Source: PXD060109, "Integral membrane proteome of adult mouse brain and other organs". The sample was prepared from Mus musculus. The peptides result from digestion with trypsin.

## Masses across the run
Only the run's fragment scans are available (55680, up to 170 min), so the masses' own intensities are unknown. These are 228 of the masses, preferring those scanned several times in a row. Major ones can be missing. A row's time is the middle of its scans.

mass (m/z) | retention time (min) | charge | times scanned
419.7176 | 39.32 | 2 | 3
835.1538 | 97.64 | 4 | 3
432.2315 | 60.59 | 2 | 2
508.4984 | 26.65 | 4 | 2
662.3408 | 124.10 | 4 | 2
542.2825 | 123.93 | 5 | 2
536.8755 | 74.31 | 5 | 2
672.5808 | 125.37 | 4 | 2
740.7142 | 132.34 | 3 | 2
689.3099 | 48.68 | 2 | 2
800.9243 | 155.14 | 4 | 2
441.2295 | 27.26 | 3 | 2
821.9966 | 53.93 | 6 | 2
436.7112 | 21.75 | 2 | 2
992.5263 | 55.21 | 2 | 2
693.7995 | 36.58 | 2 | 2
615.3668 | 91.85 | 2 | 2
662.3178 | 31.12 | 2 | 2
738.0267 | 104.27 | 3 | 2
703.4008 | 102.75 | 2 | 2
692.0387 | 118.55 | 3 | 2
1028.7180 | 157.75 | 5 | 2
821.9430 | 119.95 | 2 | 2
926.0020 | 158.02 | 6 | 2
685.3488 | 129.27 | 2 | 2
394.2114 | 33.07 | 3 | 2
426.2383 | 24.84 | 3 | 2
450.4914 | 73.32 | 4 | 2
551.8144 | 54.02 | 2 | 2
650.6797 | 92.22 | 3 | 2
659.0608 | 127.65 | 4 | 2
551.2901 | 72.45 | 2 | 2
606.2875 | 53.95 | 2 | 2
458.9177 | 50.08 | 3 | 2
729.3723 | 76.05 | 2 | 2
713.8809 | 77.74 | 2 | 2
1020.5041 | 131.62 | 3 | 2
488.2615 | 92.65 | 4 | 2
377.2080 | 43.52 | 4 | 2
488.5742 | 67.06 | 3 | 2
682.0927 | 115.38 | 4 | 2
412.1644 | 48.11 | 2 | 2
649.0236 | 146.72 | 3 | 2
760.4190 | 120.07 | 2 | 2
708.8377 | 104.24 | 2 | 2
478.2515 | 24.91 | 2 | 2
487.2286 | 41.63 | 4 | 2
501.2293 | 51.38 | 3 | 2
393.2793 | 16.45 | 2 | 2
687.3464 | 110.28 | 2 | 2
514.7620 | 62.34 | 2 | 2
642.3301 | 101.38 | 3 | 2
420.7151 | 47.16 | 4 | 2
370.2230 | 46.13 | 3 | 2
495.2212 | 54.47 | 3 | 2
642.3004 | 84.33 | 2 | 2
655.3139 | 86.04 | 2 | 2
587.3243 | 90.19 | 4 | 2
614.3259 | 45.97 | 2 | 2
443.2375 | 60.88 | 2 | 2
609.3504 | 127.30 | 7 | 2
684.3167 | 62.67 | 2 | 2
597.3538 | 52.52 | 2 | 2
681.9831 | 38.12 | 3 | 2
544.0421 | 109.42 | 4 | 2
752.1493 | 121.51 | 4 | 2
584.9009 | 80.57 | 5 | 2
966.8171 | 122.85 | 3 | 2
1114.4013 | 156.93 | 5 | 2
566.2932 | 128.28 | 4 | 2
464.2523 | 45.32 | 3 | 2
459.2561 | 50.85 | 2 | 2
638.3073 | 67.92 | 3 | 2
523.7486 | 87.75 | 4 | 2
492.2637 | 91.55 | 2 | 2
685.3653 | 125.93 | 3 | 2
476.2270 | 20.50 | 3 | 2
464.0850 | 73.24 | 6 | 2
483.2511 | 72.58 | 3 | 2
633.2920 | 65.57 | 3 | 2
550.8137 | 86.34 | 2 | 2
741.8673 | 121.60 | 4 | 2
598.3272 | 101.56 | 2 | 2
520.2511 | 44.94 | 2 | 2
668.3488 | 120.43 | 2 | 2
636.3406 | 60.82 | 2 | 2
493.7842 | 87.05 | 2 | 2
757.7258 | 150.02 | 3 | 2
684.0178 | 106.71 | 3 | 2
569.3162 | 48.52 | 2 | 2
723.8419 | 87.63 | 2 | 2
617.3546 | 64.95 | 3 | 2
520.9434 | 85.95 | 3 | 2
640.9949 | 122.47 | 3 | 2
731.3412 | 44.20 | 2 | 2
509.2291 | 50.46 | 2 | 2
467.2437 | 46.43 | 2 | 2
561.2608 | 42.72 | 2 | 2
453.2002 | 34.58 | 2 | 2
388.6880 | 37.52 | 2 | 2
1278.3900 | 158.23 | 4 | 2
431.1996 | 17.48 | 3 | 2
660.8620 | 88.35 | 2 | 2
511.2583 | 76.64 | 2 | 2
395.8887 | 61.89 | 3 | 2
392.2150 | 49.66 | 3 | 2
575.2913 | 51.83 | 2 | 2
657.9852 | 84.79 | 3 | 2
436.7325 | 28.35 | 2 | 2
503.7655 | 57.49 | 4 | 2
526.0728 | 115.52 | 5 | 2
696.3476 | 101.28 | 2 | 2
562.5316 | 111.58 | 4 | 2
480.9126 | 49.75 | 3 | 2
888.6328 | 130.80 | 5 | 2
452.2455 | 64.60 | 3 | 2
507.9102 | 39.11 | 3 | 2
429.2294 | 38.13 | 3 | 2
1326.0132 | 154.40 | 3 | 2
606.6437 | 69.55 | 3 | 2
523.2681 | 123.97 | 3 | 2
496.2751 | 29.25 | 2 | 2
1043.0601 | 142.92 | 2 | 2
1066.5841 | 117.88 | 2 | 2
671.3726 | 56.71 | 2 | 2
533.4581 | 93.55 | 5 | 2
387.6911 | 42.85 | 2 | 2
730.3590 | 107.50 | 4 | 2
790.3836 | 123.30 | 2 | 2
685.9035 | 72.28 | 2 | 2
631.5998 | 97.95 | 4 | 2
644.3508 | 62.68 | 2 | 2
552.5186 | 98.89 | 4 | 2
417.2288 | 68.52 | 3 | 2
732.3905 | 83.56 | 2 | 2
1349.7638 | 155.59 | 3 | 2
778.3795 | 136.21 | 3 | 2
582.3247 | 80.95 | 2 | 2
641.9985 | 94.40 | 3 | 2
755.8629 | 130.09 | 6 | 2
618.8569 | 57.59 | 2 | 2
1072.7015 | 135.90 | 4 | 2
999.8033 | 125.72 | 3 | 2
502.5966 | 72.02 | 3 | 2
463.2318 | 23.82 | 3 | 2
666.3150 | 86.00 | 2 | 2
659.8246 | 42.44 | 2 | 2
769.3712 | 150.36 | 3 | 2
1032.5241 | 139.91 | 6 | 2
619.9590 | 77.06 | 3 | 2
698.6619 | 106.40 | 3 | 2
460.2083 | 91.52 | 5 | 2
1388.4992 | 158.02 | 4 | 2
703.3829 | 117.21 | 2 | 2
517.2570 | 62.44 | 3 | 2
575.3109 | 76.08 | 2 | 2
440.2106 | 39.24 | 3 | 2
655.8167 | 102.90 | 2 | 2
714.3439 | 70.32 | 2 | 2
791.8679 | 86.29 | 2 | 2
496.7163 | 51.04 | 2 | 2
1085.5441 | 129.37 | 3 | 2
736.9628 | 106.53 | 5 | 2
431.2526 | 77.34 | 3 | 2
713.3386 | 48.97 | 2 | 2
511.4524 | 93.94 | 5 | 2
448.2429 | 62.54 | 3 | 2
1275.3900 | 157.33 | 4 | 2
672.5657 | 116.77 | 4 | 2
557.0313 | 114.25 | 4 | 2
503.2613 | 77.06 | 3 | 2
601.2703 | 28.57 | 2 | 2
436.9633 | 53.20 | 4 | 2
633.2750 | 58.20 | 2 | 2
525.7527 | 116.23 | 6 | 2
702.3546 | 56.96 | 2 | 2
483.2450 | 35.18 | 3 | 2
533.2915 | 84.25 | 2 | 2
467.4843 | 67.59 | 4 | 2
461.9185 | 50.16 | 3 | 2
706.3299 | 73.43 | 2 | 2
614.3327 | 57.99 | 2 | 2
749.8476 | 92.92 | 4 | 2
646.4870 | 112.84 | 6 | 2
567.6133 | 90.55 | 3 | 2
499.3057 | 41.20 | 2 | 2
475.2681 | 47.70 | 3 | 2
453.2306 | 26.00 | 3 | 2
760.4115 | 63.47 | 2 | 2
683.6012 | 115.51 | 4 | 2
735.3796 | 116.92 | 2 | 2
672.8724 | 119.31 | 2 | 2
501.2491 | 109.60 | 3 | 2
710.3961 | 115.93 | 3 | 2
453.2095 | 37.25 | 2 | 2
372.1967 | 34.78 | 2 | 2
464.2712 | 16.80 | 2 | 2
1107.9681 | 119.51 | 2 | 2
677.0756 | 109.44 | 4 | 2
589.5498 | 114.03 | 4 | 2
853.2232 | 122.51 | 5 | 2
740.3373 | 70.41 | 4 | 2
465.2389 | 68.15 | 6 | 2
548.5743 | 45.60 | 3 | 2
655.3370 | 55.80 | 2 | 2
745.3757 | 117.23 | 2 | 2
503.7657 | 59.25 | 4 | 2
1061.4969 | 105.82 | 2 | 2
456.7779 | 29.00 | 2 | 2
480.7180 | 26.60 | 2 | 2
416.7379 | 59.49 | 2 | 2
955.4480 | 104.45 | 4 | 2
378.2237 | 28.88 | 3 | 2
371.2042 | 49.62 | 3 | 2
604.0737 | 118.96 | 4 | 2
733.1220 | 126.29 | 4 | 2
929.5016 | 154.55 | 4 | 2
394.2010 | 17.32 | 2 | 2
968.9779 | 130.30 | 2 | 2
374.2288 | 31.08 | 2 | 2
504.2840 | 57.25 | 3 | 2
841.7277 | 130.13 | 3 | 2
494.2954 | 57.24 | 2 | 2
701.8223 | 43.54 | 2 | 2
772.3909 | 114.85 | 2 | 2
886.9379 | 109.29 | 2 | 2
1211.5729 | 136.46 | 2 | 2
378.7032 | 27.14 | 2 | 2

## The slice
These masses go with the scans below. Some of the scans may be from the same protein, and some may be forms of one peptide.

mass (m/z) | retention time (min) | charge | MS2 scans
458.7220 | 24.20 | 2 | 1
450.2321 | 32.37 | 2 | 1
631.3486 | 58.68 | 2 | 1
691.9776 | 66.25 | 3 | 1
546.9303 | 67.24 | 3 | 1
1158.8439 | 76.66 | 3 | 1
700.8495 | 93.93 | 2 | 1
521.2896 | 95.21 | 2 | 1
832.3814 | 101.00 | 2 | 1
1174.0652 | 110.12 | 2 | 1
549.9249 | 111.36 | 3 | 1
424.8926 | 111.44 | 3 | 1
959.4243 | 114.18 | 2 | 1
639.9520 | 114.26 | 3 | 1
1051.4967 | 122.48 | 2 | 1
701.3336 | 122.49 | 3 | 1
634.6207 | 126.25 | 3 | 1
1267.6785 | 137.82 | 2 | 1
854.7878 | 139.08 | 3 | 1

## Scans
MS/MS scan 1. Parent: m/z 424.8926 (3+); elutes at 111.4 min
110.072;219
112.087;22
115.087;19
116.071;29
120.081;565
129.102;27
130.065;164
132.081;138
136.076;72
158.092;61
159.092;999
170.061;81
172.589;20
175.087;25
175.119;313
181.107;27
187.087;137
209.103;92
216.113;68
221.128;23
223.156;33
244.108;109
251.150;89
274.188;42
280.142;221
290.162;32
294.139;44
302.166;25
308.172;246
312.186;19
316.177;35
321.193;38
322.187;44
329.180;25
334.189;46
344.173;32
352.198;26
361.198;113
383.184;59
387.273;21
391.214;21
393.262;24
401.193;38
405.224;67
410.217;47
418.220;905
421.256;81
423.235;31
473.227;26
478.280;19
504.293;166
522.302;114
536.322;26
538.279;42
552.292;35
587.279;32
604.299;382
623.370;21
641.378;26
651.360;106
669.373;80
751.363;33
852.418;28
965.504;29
Peptide matches: {"VAHLTFWGWR": "99%"}
Source protein: Transmembrane protein 186 (Tmem186, Q9CR76)
Annotation: y1 +R (175.119) | y2 +W (361.198) | y3 +G (418.220) | y4 +W (604.299) | y5 +F (751.363) | y6 +T (852.418) | y7 +L (965.504) | b3 +VAH (308.172) | b4 +L (421.256) | b5 +T (522.302) | b6 +F (669.373) | y1-NH3 (158.092) | y2-NH3 (344.173) | y2-NH3(2+) (172.589) | y3-NH3 (401.193) | y4-NH3 (587.279) | y4-NH3(2+) (294.139) | b3-H2O (290.162) | b5-H2O (504.293) | b6-H2O (651.360) | a4 (393.262) | a6 (641.378) | int. AH-CO (181.107) | int. AH (209.103) | int. WG-CO (216.113) | int. HL-CO (223.156) | int. WG (244.108) | int. HL (251.150) | int. AHL (322.187) | int. HLT-H2O (334.189) | int. HLT (352.198) | int. AHLT (423.235) | immonium H (110.072) | immonium R-NH3 (112.087) | immonium F (120.081) | immonium W (159.092)

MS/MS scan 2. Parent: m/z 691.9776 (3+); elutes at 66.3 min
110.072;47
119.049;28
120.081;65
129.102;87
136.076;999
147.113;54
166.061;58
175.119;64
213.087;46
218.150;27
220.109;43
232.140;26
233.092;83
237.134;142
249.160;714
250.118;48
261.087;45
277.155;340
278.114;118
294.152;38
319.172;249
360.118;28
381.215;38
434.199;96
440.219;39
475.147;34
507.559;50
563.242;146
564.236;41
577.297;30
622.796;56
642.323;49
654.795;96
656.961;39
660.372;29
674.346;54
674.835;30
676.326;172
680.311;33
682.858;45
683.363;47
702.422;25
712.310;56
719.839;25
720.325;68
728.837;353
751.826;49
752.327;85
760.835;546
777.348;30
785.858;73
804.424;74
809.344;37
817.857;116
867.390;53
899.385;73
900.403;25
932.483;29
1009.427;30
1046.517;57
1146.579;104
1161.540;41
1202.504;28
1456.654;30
Peptide matches: {"YLYNPDM[Oxidation]DNQKLEDSGR": "99%"}
Source protein: Ecto-ADP-ribosyltransferase 3 (Art3, Q8R2G4)
Annotation: y1 +R (175.119) | y2 +G (232.140) | y3 +S (319.172) | y4 +D (434.199) | y5 +E (563.242) | y6 +L (676.326) | y7 +K (804.424) | y8 +Q (932.483) | y9 +N (1046.517) | y10 +D (1161.540) | y11(2+) +M[Oxidation] (654.795) | y12(2+) +D (712.310) | y13(2+) +P (760.835) | y14(2+) +N (817.857) | y15(2+) +Y (899.385) | b2 +YL (277.155) | b3 +Y (440.219) | y11-CH4SO(2+) (622.796) | y12-CH4SO(2+) (680.311) | y13-CH4SO(2+) (728.837) | y13-H2O(2+) (751.826) | y13-NH3(2+) (752.327) | y14-CH4SO(2+) (785.858) | y14-NH3(2+) (809.344) | y15-CH4SO(2+) (867.390) | a2 (249.160) | int. PD (213.087) | int. YN-CO (250.118) | int. YN (278.114) | int. PDM[Oxidation]D (475.147) | immonium Y (136.076)

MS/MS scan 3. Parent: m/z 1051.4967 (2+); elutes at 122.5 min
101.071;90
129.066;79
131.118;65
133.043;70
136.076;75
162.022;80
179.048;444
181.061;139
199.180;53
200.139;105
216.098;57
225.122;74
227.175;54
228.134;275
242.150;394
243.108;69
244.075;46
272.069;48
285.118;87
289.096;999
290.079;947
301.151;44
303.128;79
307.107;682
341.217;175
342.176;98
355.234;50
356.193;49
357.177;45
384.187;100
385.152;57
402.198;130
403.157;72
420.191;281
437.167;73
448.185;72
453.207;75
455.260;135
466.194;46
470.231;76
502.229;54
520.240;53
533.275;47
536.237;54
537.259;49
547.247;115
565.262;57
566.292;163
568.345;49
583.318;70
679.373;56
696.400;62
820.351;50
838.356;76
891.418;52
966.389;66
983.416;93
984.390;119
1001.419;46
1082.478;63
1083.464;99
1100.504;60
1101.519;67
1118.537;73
Peptide matches: {"VSNTYGTDYVQNLNLLQC[Carbamidomethyl]": "99%"}
Source protein: NADH-ubiquinone oxidoreductase chain 4L (Mtnd4l, P03903)
Annotation: y1 +C[Carbamidomethyl] (179.048) | y2 +Q (307.107) | y3 +L (420.191) | y4 +L (533.275) | b3 +VSN (301.151) | b4 +T (402.198) | b5 +Y (565.262) | b8 +GTD (838.356) | b9 +Y (1001.419) | y2-H2O (289.096) | y2-NH3 (290.079) | b4-H2O (384.187) | b5-H2O (547.247) | b8-H2O (820.351) | b9-H2O (983.416) | b9-NH3 (984.390) | b10-H2O (1082.478) | b10-NH3 (1083.464) | int. LL-CO (199.180) | int. VQ-CO (200.139) | int. NT (216.098) | int. LL (227.175) | int. VQ (228.134) | int. LQ (242.150) | int. QN (243.108) | int. SNT-H2O (285.118) | int. SNT (303.128) | int. LNL (341.217) | int. VQN (342.176) | int. LLQ (355.234) | int. QNL (356.193) | int. YGTD (437.167) | int. VQNL (455.260) | int. SNTY (466.194) | immonium Q (101.071) | immonium C(cam) (133.043) | immonium Y (136.076)

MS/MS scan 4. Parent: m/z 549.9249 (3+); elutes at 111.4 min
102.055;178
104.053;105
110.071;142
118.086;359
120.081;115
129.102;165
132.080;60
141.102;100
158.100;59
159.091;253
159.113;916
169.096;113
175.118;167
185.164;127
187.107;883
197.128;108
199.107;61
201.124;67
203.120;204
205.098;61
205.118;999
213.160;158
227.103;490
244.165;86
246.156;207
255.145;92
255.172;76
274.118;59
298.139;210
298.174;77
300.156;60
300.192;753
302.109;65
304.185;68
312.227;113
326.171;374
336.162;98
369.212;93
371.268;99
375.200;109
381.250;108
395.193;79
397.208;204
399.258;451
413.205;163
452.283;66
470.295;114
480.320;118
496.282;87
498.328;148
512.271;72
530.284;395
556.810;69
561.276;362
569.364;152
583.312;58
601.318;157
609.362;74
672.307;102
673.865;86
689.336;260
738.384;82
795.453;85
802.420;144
Peptide matches: {"MVWDNAEIQWEAR": "99%"}
Source protein: Ecto-ADP-ribosyltransferase 3 (Art3, Q8R2G4)
Annotation: y1 +R (175.118) | y2 +A (246.156) | y3 +E (375.200) | y4 +W (561.276) | y5 +Q (689.336) | y6 +I (802.420) | y5-NH3 (672.307) | y5-H2O(2+) (336.162) | a2 (203.120) | immonium E (102.055) | immonium M (104.053) | immonium W (159.091)
Probable co-eluting peptide: SVLVVAPEVSV/2 at m/z 549.82, with y1 (118.086) | b2 (187.107) | y2 (205.118) | b3 (300.192) | y3 (304.185) | b4 (399.258) | b5 (498.328) | y5 (530.284) | b6 (569.364) | y6 (601.318)

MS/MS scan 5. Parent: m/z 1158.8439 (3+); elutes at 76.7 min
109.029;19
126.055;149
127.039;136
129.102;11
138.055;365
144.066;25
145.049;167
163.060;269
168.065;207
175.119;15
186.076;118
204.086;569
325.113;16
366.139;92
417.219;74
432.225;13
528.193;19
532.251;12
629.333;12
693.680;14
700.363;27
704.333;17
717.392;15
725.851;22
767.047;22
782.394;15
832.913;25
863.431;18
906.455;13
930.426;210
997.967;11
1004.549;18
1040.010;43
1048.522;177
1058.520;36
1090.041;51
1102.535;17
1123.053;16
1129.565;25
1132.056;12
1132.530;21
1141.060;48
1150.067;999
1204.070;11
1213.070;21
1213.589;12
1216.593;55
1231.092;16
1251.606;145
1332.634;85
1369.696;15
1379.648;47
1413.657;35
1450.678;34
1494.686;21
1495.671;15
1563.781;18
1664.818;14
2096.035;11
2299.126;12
Peptide matches: {"LGN[Glycan:HexNAc2Hex6]FTLAYSAKPETADNQR": "90%"}
Source protein: Ecto-ADP-ribosyltransferase 3 (Art3, Q8R2G4)
Annotation: y1 +R (175.119) | y3 +NQ (417.219) | y4 +D (532.251) | y6 +TA (704.333) | y8 +PE (930.426) | y9 +K (1058.520) | y10 +A (1129.565) | y11 +S (1216.593) | y12 +Y (1379.648) | y13 +A (1450.678) | y13(2+) (725.851) | y14 +L (1563.781) | y14(2+) (782.394) | y15 +T (1664.818) | y15(2+) (832.913) | y16(2+) +F (906.455) | b4 (432.225) | b7 +TLA (717.392) | b6-NH3 (629.333) | b7-NH3 (700.363) | b8-NH3 (863.431) | HexNAc fragment oxonium (138.055) | HexNAc fragment oxonium (144.066) | HexNAc-2H2O oxonium (168.065) | HexNAc-H2O oxonium (186.076) | HexNAc oxonium (204.086) | HexHexNAc oxonium (366.139) | Hex2HexNAc oxonium (528.193) | Y1(3+) (767.047) | Y0(2+) (1048.522) | Y1(2+) (1150.067) | Y2(2+) (1251.606) | Y3(2+) (1332.634) | Y4(2+) (1413.657) | Y5(2+) (1494.686) | Y0 (2096.035) | Y1 (2299.126)

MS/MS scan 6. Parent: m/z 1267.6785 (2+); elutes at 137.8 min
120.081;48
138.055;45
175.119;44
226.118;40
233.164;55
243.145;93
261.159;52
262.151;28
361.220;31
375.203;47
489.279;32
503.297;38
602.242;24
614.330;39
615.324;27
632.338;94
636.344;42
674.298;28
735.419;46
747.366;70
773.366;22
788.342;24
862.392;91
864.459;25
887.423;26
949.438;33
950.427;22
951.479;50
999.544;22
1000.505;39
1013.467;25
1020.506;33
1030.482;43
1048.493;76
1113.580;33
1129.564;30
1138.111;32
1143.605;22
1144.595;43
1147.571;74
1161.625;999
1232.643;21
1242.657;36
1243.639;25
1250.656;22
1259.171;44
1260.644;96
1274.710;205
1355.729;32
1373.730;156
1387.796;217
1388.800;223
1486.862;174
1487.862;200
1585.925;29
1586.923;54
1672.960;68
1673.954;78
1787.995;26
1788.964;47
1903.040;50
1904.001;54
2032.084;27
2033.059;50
Peptide matches: {"FLNKEDDSVVLIPLSEVFQVSR": "99%"}
Source protein: Ecto-ADP-ribosyltransferase 3 (Art3, Q8R2G4)
Annotation: y1 +R (175.119) | y2 +S (262.151) | y3 +V (361.220) | y4 +Q (489.279) | y5 +F (636.344) | y6 +V (735.419) | y7 +E (864.459) | y8 +S (951.479) | y10 +PL (1161.625) | y11 +I (1274.710) | y12 +L (1387.796) | y13 +V (1486.862) | y14 +V (1585.925) | y15 +S (1672.960) | y16 +D (1787.995) | y17 +D (1903.040) | y18 +E (2032.084) | b2 +FL (261.159) | b3 +N (375.203) | b4 +K (503.297) | b5 +E (632.338) | b6 +D (747.366) | b7 +D (862.392) | b8 +S (949.438) | b9 +V (1048.493) | b10 +V (1147.571) | b11 +L (1260.644) | b12 +I (1373.730) | y10-H2O (1143.605) | y10-NH3 (1144.595) | b2-H2O (243.145) | b5-H2O (614.330) | b9-H2O (1030.482) | b10-H2O (1129.564) | b12-H2O (1355.729) | a2 (233.164) | a11 (1232.643) | precursor-NH3(2+) (1259.171) | immonium F (120.081) | y12 13C (1388.800) | y13 13C (1487.862) | y14 13C (1586.923) | y15 13C (1673.954)

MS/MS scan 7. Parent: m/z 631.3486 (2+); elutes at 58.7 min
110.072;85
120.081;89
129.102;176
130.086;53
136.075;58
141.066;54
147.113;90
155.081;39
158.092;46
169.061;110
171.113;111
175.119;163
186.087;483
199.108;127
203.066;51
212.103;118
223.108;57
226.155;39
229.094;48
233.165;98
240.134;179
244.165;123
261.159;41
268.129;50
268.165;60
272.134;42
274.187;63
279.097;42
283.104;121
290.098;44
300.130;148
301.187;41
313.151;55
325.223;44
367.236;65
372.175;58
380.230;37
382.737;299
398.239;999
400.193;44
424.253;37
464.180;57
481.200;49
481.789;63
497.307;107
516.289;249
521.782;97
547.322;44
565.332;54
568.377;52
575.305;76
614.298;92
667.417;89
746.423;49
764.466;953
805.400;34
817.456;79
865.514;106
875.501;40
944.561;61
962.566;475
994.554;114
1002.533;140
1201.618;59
Peptide matches: {"ANNPTPGLVPGPK": "99%"}
Source protein: Ecto-ADP-ribosyltransferase 3 (Art3, Q8R2G4)
Annotation: y1 +K (147.113) | y2 +P (244.165) | y3 +G (301.187) | y4 +P (398.239) | y5 +V (497.307) | y7 +GL (667.417) | y8 +P (764.466) | y8(2+) (382.737) | y9 +T (865.514) | y10 +P (962.566) | y10(2+) (481.789) | b2 +AN (186.087) | b3 +N (300.130) | y1-H2O (129.102) | y1-NH3 (130.086) | y2-H2O (226.155) | y4-H2O (380.230) | y9-H2O(2+) (424.253) | y10-H2O (944.561) | b2-NH3 (169.061) | b3-NH3 (283.104) | b5-NH3 (481.200) | a2 (158.092) | a3 (272.134) | int. PG (155.081) | int. GL (171.113) | int. PT (199.108) | int. NP (212.103) | int. NN (229.094) | int. PGL (268.165) | int. NPT (313.151) | int. PGLV (367.236) | int. PTPGLV (565.332)

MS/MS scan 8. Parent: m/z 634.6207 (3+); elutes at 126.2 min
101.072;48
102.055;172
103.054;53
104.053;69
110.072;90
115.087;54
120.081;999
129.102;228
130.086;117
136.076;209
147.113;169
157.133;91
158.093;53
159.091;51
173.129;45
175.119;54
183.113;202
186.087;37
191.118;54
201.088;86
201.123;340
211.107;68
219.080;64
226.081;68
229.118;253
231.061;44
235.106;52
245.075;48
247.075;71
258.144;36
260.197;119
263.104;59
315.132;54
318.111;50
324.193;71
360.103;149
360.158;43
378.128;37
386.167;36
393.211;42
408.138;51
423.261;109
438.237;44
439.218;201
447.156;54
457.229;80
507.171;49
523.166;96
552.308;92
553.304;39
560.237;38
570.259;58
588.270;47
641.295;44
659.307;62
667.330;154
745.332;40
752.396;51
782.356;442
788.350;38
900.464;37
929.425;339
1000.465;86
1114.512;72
Peptide matches: {"EVLDMAENAFDDEYLK": "99%"}
Source protein: Ecto-ADP-ribosyltransferase 3 (Art3, Q8R2G4)
Annotation: y1 +K (147.113) | y2 +L (260.197) | y3 +Y (423.261) | y4 +E (552.308) | y5 +D (667.330) | y6 +D (782.356) | y7 +F (929.425) | y8 +A (1000.465) | y9 +N (1114.512) | b2 +EV (229.118) | b4 +LD (457.229) | b5 +M (588.270) | b6 +A (659.307) | b7 +E (788.350) | y1-H2O (129.102) | y1-NH3 (130.086) | b2-H2O (211.107) | b3-H2O (324.193) | b4-H2O (439.218) | b5-H2O (570.259) | b6-H2O (641.295) | a1 (102.055) | a2 (201.123) | int. NA-CO (158.093) | int. NA (186.087) | int. AE (201.088) | int. DM-CO (219.080) | int. DD (231.061) | int. FD-CO (235.106) | int. DE (245.075) | int. DM (247.075) | int. FD (263.104) | int. AEN (315.132) | int. DMA (318.111) | int. DDE (360.103) | int. LDM (360.158) | int. FDD (378.128) | int. AENA (386.167) | int. DEY (408.138) | int. DMAE (447.156) | int. FDDE (507.171) | int. DDEY (523.166) | immonium M (104.053) | immonium F (120.081) | immonium Y (136.076)

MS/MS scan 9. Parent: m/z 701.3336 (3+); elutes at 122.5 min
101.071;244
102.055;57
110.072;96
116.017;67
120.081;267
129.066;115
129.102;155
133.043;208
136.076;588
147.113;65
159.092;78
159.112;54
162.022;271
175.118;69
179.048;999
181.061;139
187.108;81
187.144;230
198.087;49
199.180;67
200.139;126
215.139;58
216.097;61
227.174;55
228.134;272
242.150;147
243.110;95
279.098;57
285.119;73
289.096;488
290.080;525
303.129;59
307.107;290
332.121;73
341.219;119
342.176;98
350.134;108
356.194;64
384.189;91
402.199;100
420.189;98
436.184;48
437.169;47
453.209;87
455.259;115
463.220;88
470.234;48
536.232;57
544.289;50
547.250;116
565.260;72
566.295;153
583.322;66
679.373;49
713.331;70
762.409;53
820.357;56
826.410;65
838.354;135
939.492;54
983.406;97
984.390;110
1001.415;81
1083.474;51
Same neutral mass as scan 3, at another charge and at about the same time. Recurring here: scan 3's b4, b5, b8, b9, y1, y2 and y3.
Peptide matches: {"VSNTYGTDYVQNLNLLQC[Carbamidomethyl]": "90%"}
Source protein: NADH-ubiquinone oxidoreductase chain 4L (Mtnd4l, P03903)
Annotation: y1 +C[Carbamidomethyl] (179.048) | y2 +Q (307.107) | y3 +L (420.189) | b2 +VS (187.108) | b4 +NT (402.199) | b5 +Y (565.260) | b8 +GTD (838.354) | b9 +Y (1001.415) | y2-H2O (289.096) | y2-NH3 (290.080) | b4-H2O (384.189) | b5-H2O (547.250) | b8-H2O (820.357) | b9-H2O (983.406) | b9-NH3 (984.390) | b10-NH3 (1083.474) | a2 (159.112) | int. NT-H2O (198.087) | int. LL-CO (199.180) | int. VQ-CO (200.139) | int. NT (216.097) | int. LL (227.174) | int. VQ (228.134) | int. LQ (242.150) | int. QN (243.110) | int. DY (279.098) | int. SNT-H2O (285.119) | int. SNT (303.129) | int. LNL (341.219) | int. VQN (342.176) | int. QNL (356.194) | int. NTYG (436.184) | int. YGTD (437.169) | int. VQNL (455.259) | int. QNLN (470.234) | immonium Q (101.071) | immonium C(cam) (133.043) | immonium Y (136.076)

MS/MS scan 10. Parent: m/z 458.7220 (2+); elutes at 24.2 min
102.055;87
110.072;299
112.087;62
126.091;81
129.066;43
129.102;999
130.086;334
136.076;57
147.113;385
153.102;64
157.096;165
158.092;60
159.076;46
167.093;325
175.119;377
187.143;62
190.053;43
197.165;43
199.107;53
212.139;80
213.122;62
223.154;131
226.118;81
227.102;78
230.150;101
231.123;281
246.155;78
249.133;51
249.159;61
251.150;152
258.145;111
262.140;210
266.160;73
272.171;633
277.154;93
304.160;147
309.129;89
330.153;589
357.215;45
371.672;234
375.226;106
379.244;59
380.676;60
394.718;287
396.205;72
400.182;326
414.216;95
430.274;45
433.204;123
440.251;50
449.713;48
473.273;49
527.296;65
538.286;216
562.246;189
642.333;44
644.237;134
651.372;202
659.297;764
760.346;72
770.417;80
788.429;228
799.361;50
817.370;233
Peptide matches: {"VGTPEEER": "99%"}
Source protein: ATP synthase subunit C lysine N-methyltransferase (Atpsckmt, Q9D1Z3)
Annotation: y1 +R (175.119) | y2 +E (304.160) | y3 +E (433.204) | y4 +E (562.246) | y5 +P (659.297) | y5(2+) (330.153) | y6 +T (760.346) | y6(2+) (380.676) | y7 +G (817.370) | b2 +VG (157.096) | b3 +T (258.145) | y1-NH3 (158.092) | y6-H2O(2+) (371.672) | y7-H2O (799.361) | y7-H2O(2+) (400.182) | a2 (129.102) | a3 (230.150) | precursor-H2O(2+) (449.713) | int. GT (159.076) | int. TP (199.107) | int. PE (227.102) | immonium E (102.055) | immonium R-NH3 (112.087)
Probable co-eluting peptide: KHIYIDK/2 at m/z 458.77, with y1 (147.113) | y2 (262.140) | b2 (266.160) | y3 (375.226) | b3 (379.244) | y4 (538.286) | y5 (651.372) | b6 (770.417) | y6 (788.429)

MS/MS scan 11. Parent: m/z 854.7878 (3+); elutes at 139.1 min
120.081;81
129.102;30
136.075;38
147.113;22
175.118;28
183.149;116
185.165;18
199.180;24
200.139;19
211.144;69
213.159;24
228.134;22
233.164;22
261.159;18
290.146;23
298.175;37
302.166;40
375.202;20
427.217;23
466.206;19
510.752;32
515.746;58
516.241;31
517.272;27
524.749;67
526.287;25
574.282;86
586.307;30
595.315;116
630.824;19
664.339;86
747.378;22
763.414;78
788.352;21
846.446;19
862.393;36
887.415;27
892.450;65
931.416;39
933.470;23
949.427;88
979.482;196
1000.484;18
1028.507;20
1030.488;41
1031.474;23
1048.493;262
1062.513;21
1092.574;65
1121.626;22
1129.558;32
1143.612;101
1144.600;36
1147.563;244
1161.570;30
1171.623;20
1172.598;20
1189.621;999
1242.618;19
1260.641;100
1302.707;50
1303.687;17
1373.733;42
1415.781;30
Relative to scan 6, the neutral mass is about 28.00 Da heavier. Recurring here: scan 6's b3, b7, b8, b9, b10, b11, b12 and y1. Shifted by that mass: scan 6's y2 to 290.146, y4 to 517.272, y5 to 664.339, y6 to 763.414, y7 to 892.450.
Peptide matches: {"FLNKEDDSVVLIPLSEVFQVS[Formyl]R": "90%"}
Source protein: Ecto-ADP-ribosyltransferase 3 (Art3, Q8R2G4)
Annotation: y1 +R (175.118) | y2 +S[Formyl] (290.146) | y4 +QV (517.272) | y5 +F (664.339) | y6 +V (763.414) | y7 +E (892.450) | y8 +S (979.482) | y9 +L (1092.574) | y10 +P (1189.621) | y10(2+) (595.315) | y11 +I (1302.707) | y12 +L (1415.781) | b2 +FL (261.159) | b3 +N (375.202) | b7 (862.393) | b8 +S (949.427) | b9 +V (1048.493) | b9(2+) (524.749) | b10 +V (1147.563) | b10(2+) (574.282) | b11 +L (1260.641) | b11(2+) (630.824) | b12 +I (1373.733) | y10-H2O (1171.623) | y10-NH3 (1172.598) | y10-H2O(2+) (586.307) | b8-H2O (931.416) | b8-H2O(2+) (466.206) | b9-H2O (1030.488) | b9-NH3 (1031.474) | b9-H2O(2+) (515.746) | b9-NH3(2+) (516.241) | b10-H2O (1129.558) | b11-H2O (1242.618) | a2 (233.164) | int. IP-CO (183.149) | int. VL-CO (185.165) | int. LN-CO (200.139) | int. IP (211.144) | int. VL (213.159) | int. LN (228.134) | int. PLS (298.175) | int. PLSE (427.217) | int. PLSEV (526.287) | immonium F (120.081)

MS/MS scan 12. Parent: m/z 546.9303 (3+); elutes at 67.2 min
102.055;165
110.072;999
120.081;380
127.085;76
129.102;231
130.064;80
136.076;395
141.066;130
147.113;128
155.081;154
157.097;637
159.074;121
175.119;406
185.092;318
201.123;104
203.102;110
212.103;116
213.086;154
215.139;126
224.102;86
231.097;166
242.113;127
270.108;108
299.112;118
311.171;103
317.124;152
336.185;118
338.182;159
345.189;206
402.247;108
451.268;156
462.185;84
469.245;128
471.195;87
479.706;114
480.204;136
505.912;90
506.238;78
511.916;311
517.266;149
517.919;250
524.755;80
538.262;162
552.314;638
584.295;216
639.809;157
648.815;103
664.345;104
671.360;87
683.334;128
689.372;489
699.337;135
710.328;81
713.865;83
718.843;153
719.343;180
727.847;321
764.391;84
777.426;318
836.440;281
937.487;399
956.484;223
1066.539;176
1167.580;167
Peptide matches: {"SPGTETETFHTIYR": "99%"}
Source protein: Transmembrane protein 186 (Tmem186, Q9CR76)
Annotation: y1 +R (175.119) | y2 +Y (338.182) | y3 +I (451.268) | y4 +T (552.314) | y5 +H (689.372) | y5(2+) (345.189) | y6 +F (836.440) | y7 +T (937.487) | y7(2+) (469.245) | y8 +E (1066.539) | y9 +T (1167.580) | y9(2+) (584.295) | y10(2+) +E (648.815) | y11(2+) +T (699.337) | y12(2+) +G (727.847) | y13(3+) +P (517.919) | b2 +SP (185.092) | b3 +G (242.113) | y5-H2O (671.360) | y5-H2O(2+) (336.185) | y10-H2O(2+) (639.809) | y12-H2O(2+) (718.843) | y12-NH3(2+) (719.343) | b3-H2O (224.102) | a2 (157.097) | int. PG-CO (127.085) | int. GT-H2O (141.066) | int. PG (155.081) | int. GT (159.074) | int. TE-CO (203.102) | int. TE-H2O (213.086) | int. TI (215.139) | int. TE (231.097) | immonium E (102.055) | immonium H (110.072) | immonium F (120.081) | immonium Y (136.076)

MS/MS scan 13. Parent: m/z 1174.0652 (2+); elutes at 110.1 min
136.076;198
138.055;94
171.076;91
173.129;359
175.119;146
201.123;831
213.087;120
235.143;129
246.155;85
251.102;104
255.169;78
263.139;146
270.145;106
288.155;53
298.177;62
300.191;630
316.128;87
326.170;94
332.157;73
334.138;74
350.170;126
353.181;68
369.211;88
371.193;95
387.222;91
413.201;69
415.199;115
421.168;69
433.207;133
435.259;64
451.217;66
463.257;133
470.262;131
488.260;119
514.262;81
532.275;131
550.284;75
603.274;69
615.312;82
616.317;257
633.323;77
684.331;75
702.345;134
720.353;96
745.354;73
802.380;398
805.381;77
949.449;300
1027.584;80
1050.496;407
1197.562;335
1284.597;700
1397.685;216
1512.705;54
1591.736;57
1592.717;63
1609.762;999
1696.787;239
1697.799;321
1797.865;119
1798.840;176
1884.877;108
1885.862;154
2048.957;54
Peptide matches: {"TVVYSTSPDISFTFGEQNQAR": "99%"}
Source protein: Ecto-ADP-ribosyltransferase 3 (Art3, Q8R2G4)
Annotation: y1 +R (175.119) | y2 +A (246.155) | y4 +NQ (488.260) | y5 +Q (616.317) | y6 +E (745.354) | y7 +G (802.380) | y8 +F (949.449) | y9 +T (1050.496) | y10 +F (1197.562) | y11 +S (1284.597) | y12 +I (1397.685) | y13 +D (1512.705) | y14 +P (1609.762) | y14(2+) (805.381) | y15 +S (1696.787) | y16 +T (1797.865) | y17 +S (1884.877) | b2 +TV (201.123) | b3 +V (300.191) | b4 +Y (463.257) | b5 +S (550.284) | y14-H2O (1591.736) | y14-NH3 (1592.717) | b5-H2O (532.275) | b6-H2O (633.323) | b7-H2O (720.353) | a2 (173.129) | a4 (435.259) | int. PD (213.087) | int. VY-CO (235.143) | int. YS (251.102) | int. VY (263.139) | int. FGE-H2O (316.128) | int. PDI (326.170) | int. FGE (334.138) | int. VYS (350.170) | int. SPDI (413.201) | int. VYST (451.217) | immonium Y (136.076) | y15 13C (1697.799)

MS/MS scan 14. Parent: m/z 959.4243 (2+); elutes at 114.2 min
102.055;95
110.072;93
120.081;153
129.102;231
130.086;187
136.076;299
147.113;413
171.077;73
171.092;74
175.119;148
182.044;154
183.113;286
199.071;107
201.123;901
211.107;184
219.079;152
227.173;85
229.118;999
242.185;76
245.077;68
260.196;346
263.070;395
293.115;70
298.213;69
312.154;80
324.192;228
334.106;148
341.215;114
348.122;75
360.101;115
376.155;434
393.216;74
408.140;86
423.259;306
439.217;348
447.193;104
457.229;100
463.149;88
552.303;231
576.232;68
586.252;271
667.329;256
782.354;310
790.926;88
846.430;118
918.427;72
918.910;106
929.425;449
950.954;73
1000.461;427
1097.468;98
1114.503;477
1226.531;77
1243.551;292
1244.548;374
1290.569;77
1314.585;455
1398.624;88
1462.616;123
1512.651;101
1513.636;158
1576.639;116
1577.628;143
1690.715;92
Compared with scan 8, the neutral mass is about 15.99 Da heavier. The peaks in common include scan 8's y2, y3, y4, y5, y6, y7, y8 and y9.
Peptide matches: {"EVLDM[Oxidation]AENAFDDEYLK": "99%"}
Source protein: Ecto-ADP-ribosyltransferase 3 (Art3, Q8R2G4)
Annotation: y1 +K (147.113) | y2 +L (260.196) | y3 +Y (423.259) | y4 +E (552.303) | y5 +D (667.329) | y6 +D (782.354) | y7 +F (929.425) | y8 +A (1000.461) | y9 +N (1114.503) | y10 +E (1243.551) | y11 +A (1314.585) | y13 +DM[Oxidation] (1576.639) | b2 +EV (229.118) | b4 +LD (457.229) | y1-H2O (129.102) | y1-NH3 (130.086) | y2-H2O (242.185) | y9-NH3 (1097.468) | y10-NH3 (1226.531) | y13-CH4SO (1512.651) | b2-H2O (211.107) | b3-H2O (324.192) | b4-H2O (439.217) | b5-H2O (586.252) | a1 (102.055) | a2 (201.123) | int. M[Oxidation]A (219.079) | int. DE (245.077) | int. DM[Oxidation] (263.070) | int. EY (293.115) | int. DM[Oxidation]A (334.106) | int. M[Oxidation]AE (348.122) | int. DDE (360.101) | int. LDM[Oxidation] (376.155) | int. DEY (408.140) | int. LDM[Oxidation]A (447.193) | int. DM[Oxidation]AE (463.149) | immonium F (120.081) | immonium Y (136.076) | y10 13C (1244.548)

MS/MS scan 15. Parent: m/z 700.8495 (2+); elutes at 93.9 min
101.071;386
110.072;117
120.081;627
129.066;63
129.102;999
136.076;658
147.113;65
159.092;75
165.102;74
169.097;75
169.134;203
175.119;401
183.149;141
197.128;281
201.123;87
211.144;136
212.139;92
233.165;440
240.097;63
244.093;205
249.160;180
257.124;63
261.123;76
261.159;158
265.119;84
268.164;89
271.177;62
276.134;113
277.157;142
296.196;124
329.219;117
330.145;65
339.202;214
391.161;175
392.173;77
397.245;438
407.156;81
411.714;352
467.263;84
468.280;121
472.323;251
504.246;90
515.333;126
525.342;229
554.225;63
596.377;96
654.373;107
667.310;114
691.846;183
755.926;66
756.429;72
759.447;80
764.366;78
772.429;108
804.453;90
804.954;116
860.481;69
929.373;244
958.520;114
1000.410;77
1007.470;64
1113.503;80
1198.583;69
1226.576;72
Peptide matches: {"[Formyl]-REEWANDALLR": "60%", "none of these": "40%"}
Source protein: Ecto-ADP-ribosyltransferase 3 (Art3, Q8R2G4), if the peptide is right
Annotation: y1 +R (175.119) | y4 +ALL (472.323) | y7 +AND (772.429) | b7 (929.373) | b8 +A (1000.410) | b9 +L (1113.503) | b10 +L (1226.576) | y2-NH3 (271.177) | y10-H2O (1198.583) | precursor-H2O(2+) (691.846) | immonium W (159.092)

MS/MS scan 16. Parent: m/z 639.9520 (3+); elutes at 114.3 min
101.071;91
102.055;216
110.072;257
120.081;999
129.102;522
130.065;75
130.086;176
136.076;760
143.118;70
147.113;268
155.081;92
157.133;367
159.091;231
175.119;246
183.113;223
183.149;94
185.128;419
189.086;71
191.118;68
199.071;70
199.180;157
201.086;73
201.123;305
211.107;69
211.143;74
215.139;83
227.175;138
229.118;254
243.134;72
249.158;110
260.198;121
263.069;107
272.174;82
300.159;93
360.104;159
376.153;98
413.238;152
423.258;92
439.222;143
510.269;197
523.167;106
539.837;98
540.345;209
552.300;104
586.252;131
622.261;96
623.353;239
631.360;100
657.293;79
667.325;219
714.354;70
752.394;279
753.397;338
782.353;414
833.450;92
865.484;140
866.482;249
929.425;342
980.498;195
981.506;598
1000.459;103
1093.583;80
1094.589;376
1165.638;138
Same neutral mass as scan 14, at another charge and at about the same time. The peaks in common include that scan's y1, y2, y3, y4, y5, y6, y7 and y8.
Peptide matches: {"EVLDM[Oxidation]AENAFDDEYLK": "99%"}
Source protein: Ecto-ADP-ribosyltransferase 3 (Art3, Q8R2G4)
Annotation: y1 +K (147.113) | y2 +L (260.198) | y3 +Y (423.258) | y4 +E (552.300) | y5 +D (667.325) | y6 +D (782.353) | y7 +F (929.425) | y8 +A (1000.459) | b2 +EV (229.118) | y1-H2O (129.102) | y1-NH3 (130.086) | b2-H2O (211.107) | b4-H2O (439.222) | b5-H2O (586.252) | b6-H2O (657.293) | a1 (102.055) | a2 (201.123) | int. DDE (360.104) | int. LDM[Oxidation] (376.153) | int. DDEY (523.167) | immonium F (120.081) | immonium Y (136.076)

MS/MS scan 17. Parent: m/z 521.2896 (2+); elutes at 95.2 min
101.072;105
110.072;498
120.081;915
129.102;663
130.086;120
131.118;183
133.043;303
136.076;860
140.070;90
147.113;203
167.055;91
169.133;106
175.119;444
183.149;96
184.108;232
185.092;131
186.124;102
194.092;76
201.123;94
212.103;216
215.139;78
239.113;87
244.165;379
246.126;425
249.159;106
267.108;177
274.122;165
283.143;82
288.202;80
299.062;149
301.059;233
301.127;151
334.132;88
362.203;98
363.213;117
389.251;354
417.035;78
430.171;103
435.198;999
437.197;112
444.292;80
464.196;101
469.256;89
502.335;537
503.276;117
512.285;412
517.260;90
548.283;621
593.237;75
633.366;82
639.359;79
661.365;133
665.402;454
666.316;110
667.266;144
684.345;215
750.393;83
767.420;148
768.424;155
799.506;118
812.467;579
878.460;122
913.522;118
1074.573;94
Peptide matches: {"QTFYLTLR": "99%"}
Source protein: Transmembrane protein 186 (Tmem186, Q9CR76)
Annotation: y1 +R (175.119) | y2 +L (288.202) | y3 +T (389.251) | y4 +L (502.335) | y5 +Y (665.402) | y6 +F (812.467) | y7 +T (913.522) | b2-H2O (212.103) | a1 (101.072) | precursor-H2O(2+) (512.285) | immonium F (120.081) | immonium Y (136.076)
Probable co-eluting peptide: RYDLLC[Carbamidomethyl]LYYHEPVSSDKVSQK/5 at m/z 520.86, with y1 (147.113) | y3 (362.203) | b3 (435.198) | b4 (548.283) | b5 (661.365) | y8 (878.460)

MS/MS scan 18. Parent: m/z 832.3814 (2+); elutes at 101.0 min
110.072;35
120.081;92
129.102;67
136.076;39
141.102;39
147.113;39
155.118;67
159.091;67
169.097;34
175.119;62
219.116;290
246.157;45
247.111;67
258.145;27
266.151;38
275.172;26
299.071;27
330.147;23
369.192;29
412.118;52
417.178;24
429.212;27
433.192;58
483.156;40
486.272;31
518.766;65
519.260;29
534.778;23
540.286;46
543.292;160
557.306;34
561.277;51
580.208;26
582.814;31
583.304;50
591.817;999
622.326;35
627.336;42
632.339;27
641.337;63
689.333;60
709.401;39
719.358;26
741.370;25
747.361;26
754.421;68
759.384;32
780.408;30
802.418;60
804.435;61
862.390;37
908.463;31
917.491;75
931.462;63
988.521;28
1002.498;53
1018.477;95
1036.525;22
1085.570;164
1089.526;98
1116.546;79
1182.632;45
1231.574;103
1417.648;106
Against scan 4, this peptide measures about 16.00 Da heavier. Shared peaks include that scan's y1, y2, y4, y5 and y6.
Peptide matches: {"M[Oxidation]VWDNAEIQWEAR": "99%"}
Source protein: Ecto-ADP-ribosyltransferase 3 (Art3, Q8R2G4)
Annotation: y1 +R (175.119) | y2 +A (246.157) | y4 +WE (561.277) | y5 +Q (689.333) | y6 +I (802.418) | y7 +E (931.462) | y8 +A (1002.498) | y9 +N (1116.546) | y10 +D (1231.574) | y11 +W (1417.648) | b2 +M[Oxidation]V (247.111) | b3 +W (433.192) | b3-CH4SO (369.192) | a2 (219.116) | immonium W (159.091)

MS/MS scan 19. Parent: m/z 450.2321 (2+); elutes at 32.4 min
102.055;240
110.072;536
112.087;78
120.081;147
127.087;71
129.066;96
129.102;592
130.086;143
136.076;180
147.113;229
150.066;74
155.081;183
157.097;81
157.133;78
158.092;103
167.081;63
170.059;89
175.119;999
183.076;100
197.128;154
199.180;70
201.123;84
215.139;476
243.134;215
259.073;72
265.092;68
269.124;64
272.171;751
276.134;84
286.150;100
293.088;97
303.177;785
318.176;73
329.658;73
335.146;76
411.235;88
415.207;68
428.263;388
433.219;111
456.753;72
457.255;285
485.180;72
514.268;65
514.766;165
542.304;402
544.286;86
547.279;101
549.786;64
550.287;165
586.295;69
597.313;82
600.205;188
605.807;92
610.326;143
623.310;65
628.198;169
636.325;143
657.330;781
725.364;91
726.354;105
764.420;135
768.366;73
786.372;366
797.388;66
Peptide matches: {"LEDNPGVR": "99%"}
Source protein: Anion exchange protein 3 (Slc4a3, P16283)
Annotation: y1 +R (175.119) | y4 +PGV (428.263) | y5 +N (542.304) | y6 +D (657.330) | y7 +E (786.372) | b2 +LE (243.134) | y1-NH3 (158.092) | y4-NH3 (411.235) | y7-H2O (768.366) | a2 (215.139) | int. NPG (269.124) | immonium E (102.055) | immonium R-NH3 (112.087)

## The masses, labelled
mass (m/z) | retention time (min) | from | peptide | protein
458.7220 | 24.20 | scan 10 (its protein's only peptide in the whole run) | VGTPEEER | Atpsckmt (rests on one peptide)
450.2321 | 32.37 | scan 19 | LEDNPGVR | Slc4a3
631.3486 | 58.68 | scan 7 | ANNPTPGLVPGPK | Art3
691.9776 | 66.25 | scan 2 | YLYNPDM[Oxidation]DNQKLEDSGR | Art3
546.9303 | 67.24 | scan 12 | SPGTETETFHTIYR | Tmem186
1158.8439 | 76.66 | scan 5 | LGN[Glycan:HexNAc2Hex6]FTLAYSAKPETADNQR | Art3
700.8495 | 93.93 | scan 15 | [Formyl]-REEWANDALLR (uncertain) | Art3, if the peptide is right
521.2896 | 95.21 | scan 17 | QTFYLTLR | Tmem186
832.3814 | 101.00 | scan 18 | M[Oxidation]VWDNAEIQWEAR | Art3
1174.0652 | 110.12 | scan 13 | TVVYSTSPDISFTFGEQNQAR | Art3
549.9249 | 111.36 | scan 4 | MVWDNAEIQWEAR | Art3
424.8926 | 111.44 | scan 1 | VAHLTFWGWR | Tmem186
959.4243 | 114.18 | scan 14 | EVLDM[Oxidation]AENAFDDEYLK | Art3
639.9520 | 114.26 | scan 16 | EVLDM[Oxidation]AENAFDDEYLK | Art3
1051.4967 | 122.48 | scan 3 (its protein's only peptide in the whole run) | VSNTYGTDYVQNLNLLQC[Carbamidomethyl] | Mtnd4l (rests on one peptide)
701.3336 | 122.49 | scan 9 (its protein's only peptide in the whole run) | VSNTYGTDYVQNLNLLQC[Carbamidomethyl] | Mtnd4l (rests on one peptide)
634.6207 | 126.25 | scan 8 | EVLDMAENAFDDEYLK | Art3
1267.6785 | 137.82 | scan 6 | FLNKEDDSVVLIPLSEVFQVSR | Art3
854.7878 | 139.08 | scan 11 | FLNKEDDSVVLIPLSEVFQVS[Formyl]R | Art3

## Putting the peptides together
- Scans 1, 12 and 17: 3 peptides of Transmembrane protein 186 (Tmem186, Q9CR76). These scans cover residues 48-61, 142-151 and 185-192 of its 216 residues.
- Scans 2, 4, 5, 6, 7, 8, 11, 13, 14, 16 and 18: 7 peptides of Ecto-ADP-ribosyltransferase 3 (Art3, Q8R2G4). These scans cover residues 27-42, 68-80, 159-198, 213-234, 277-293 and 327-339 of its 371 residues. Scan 15 may belong here too.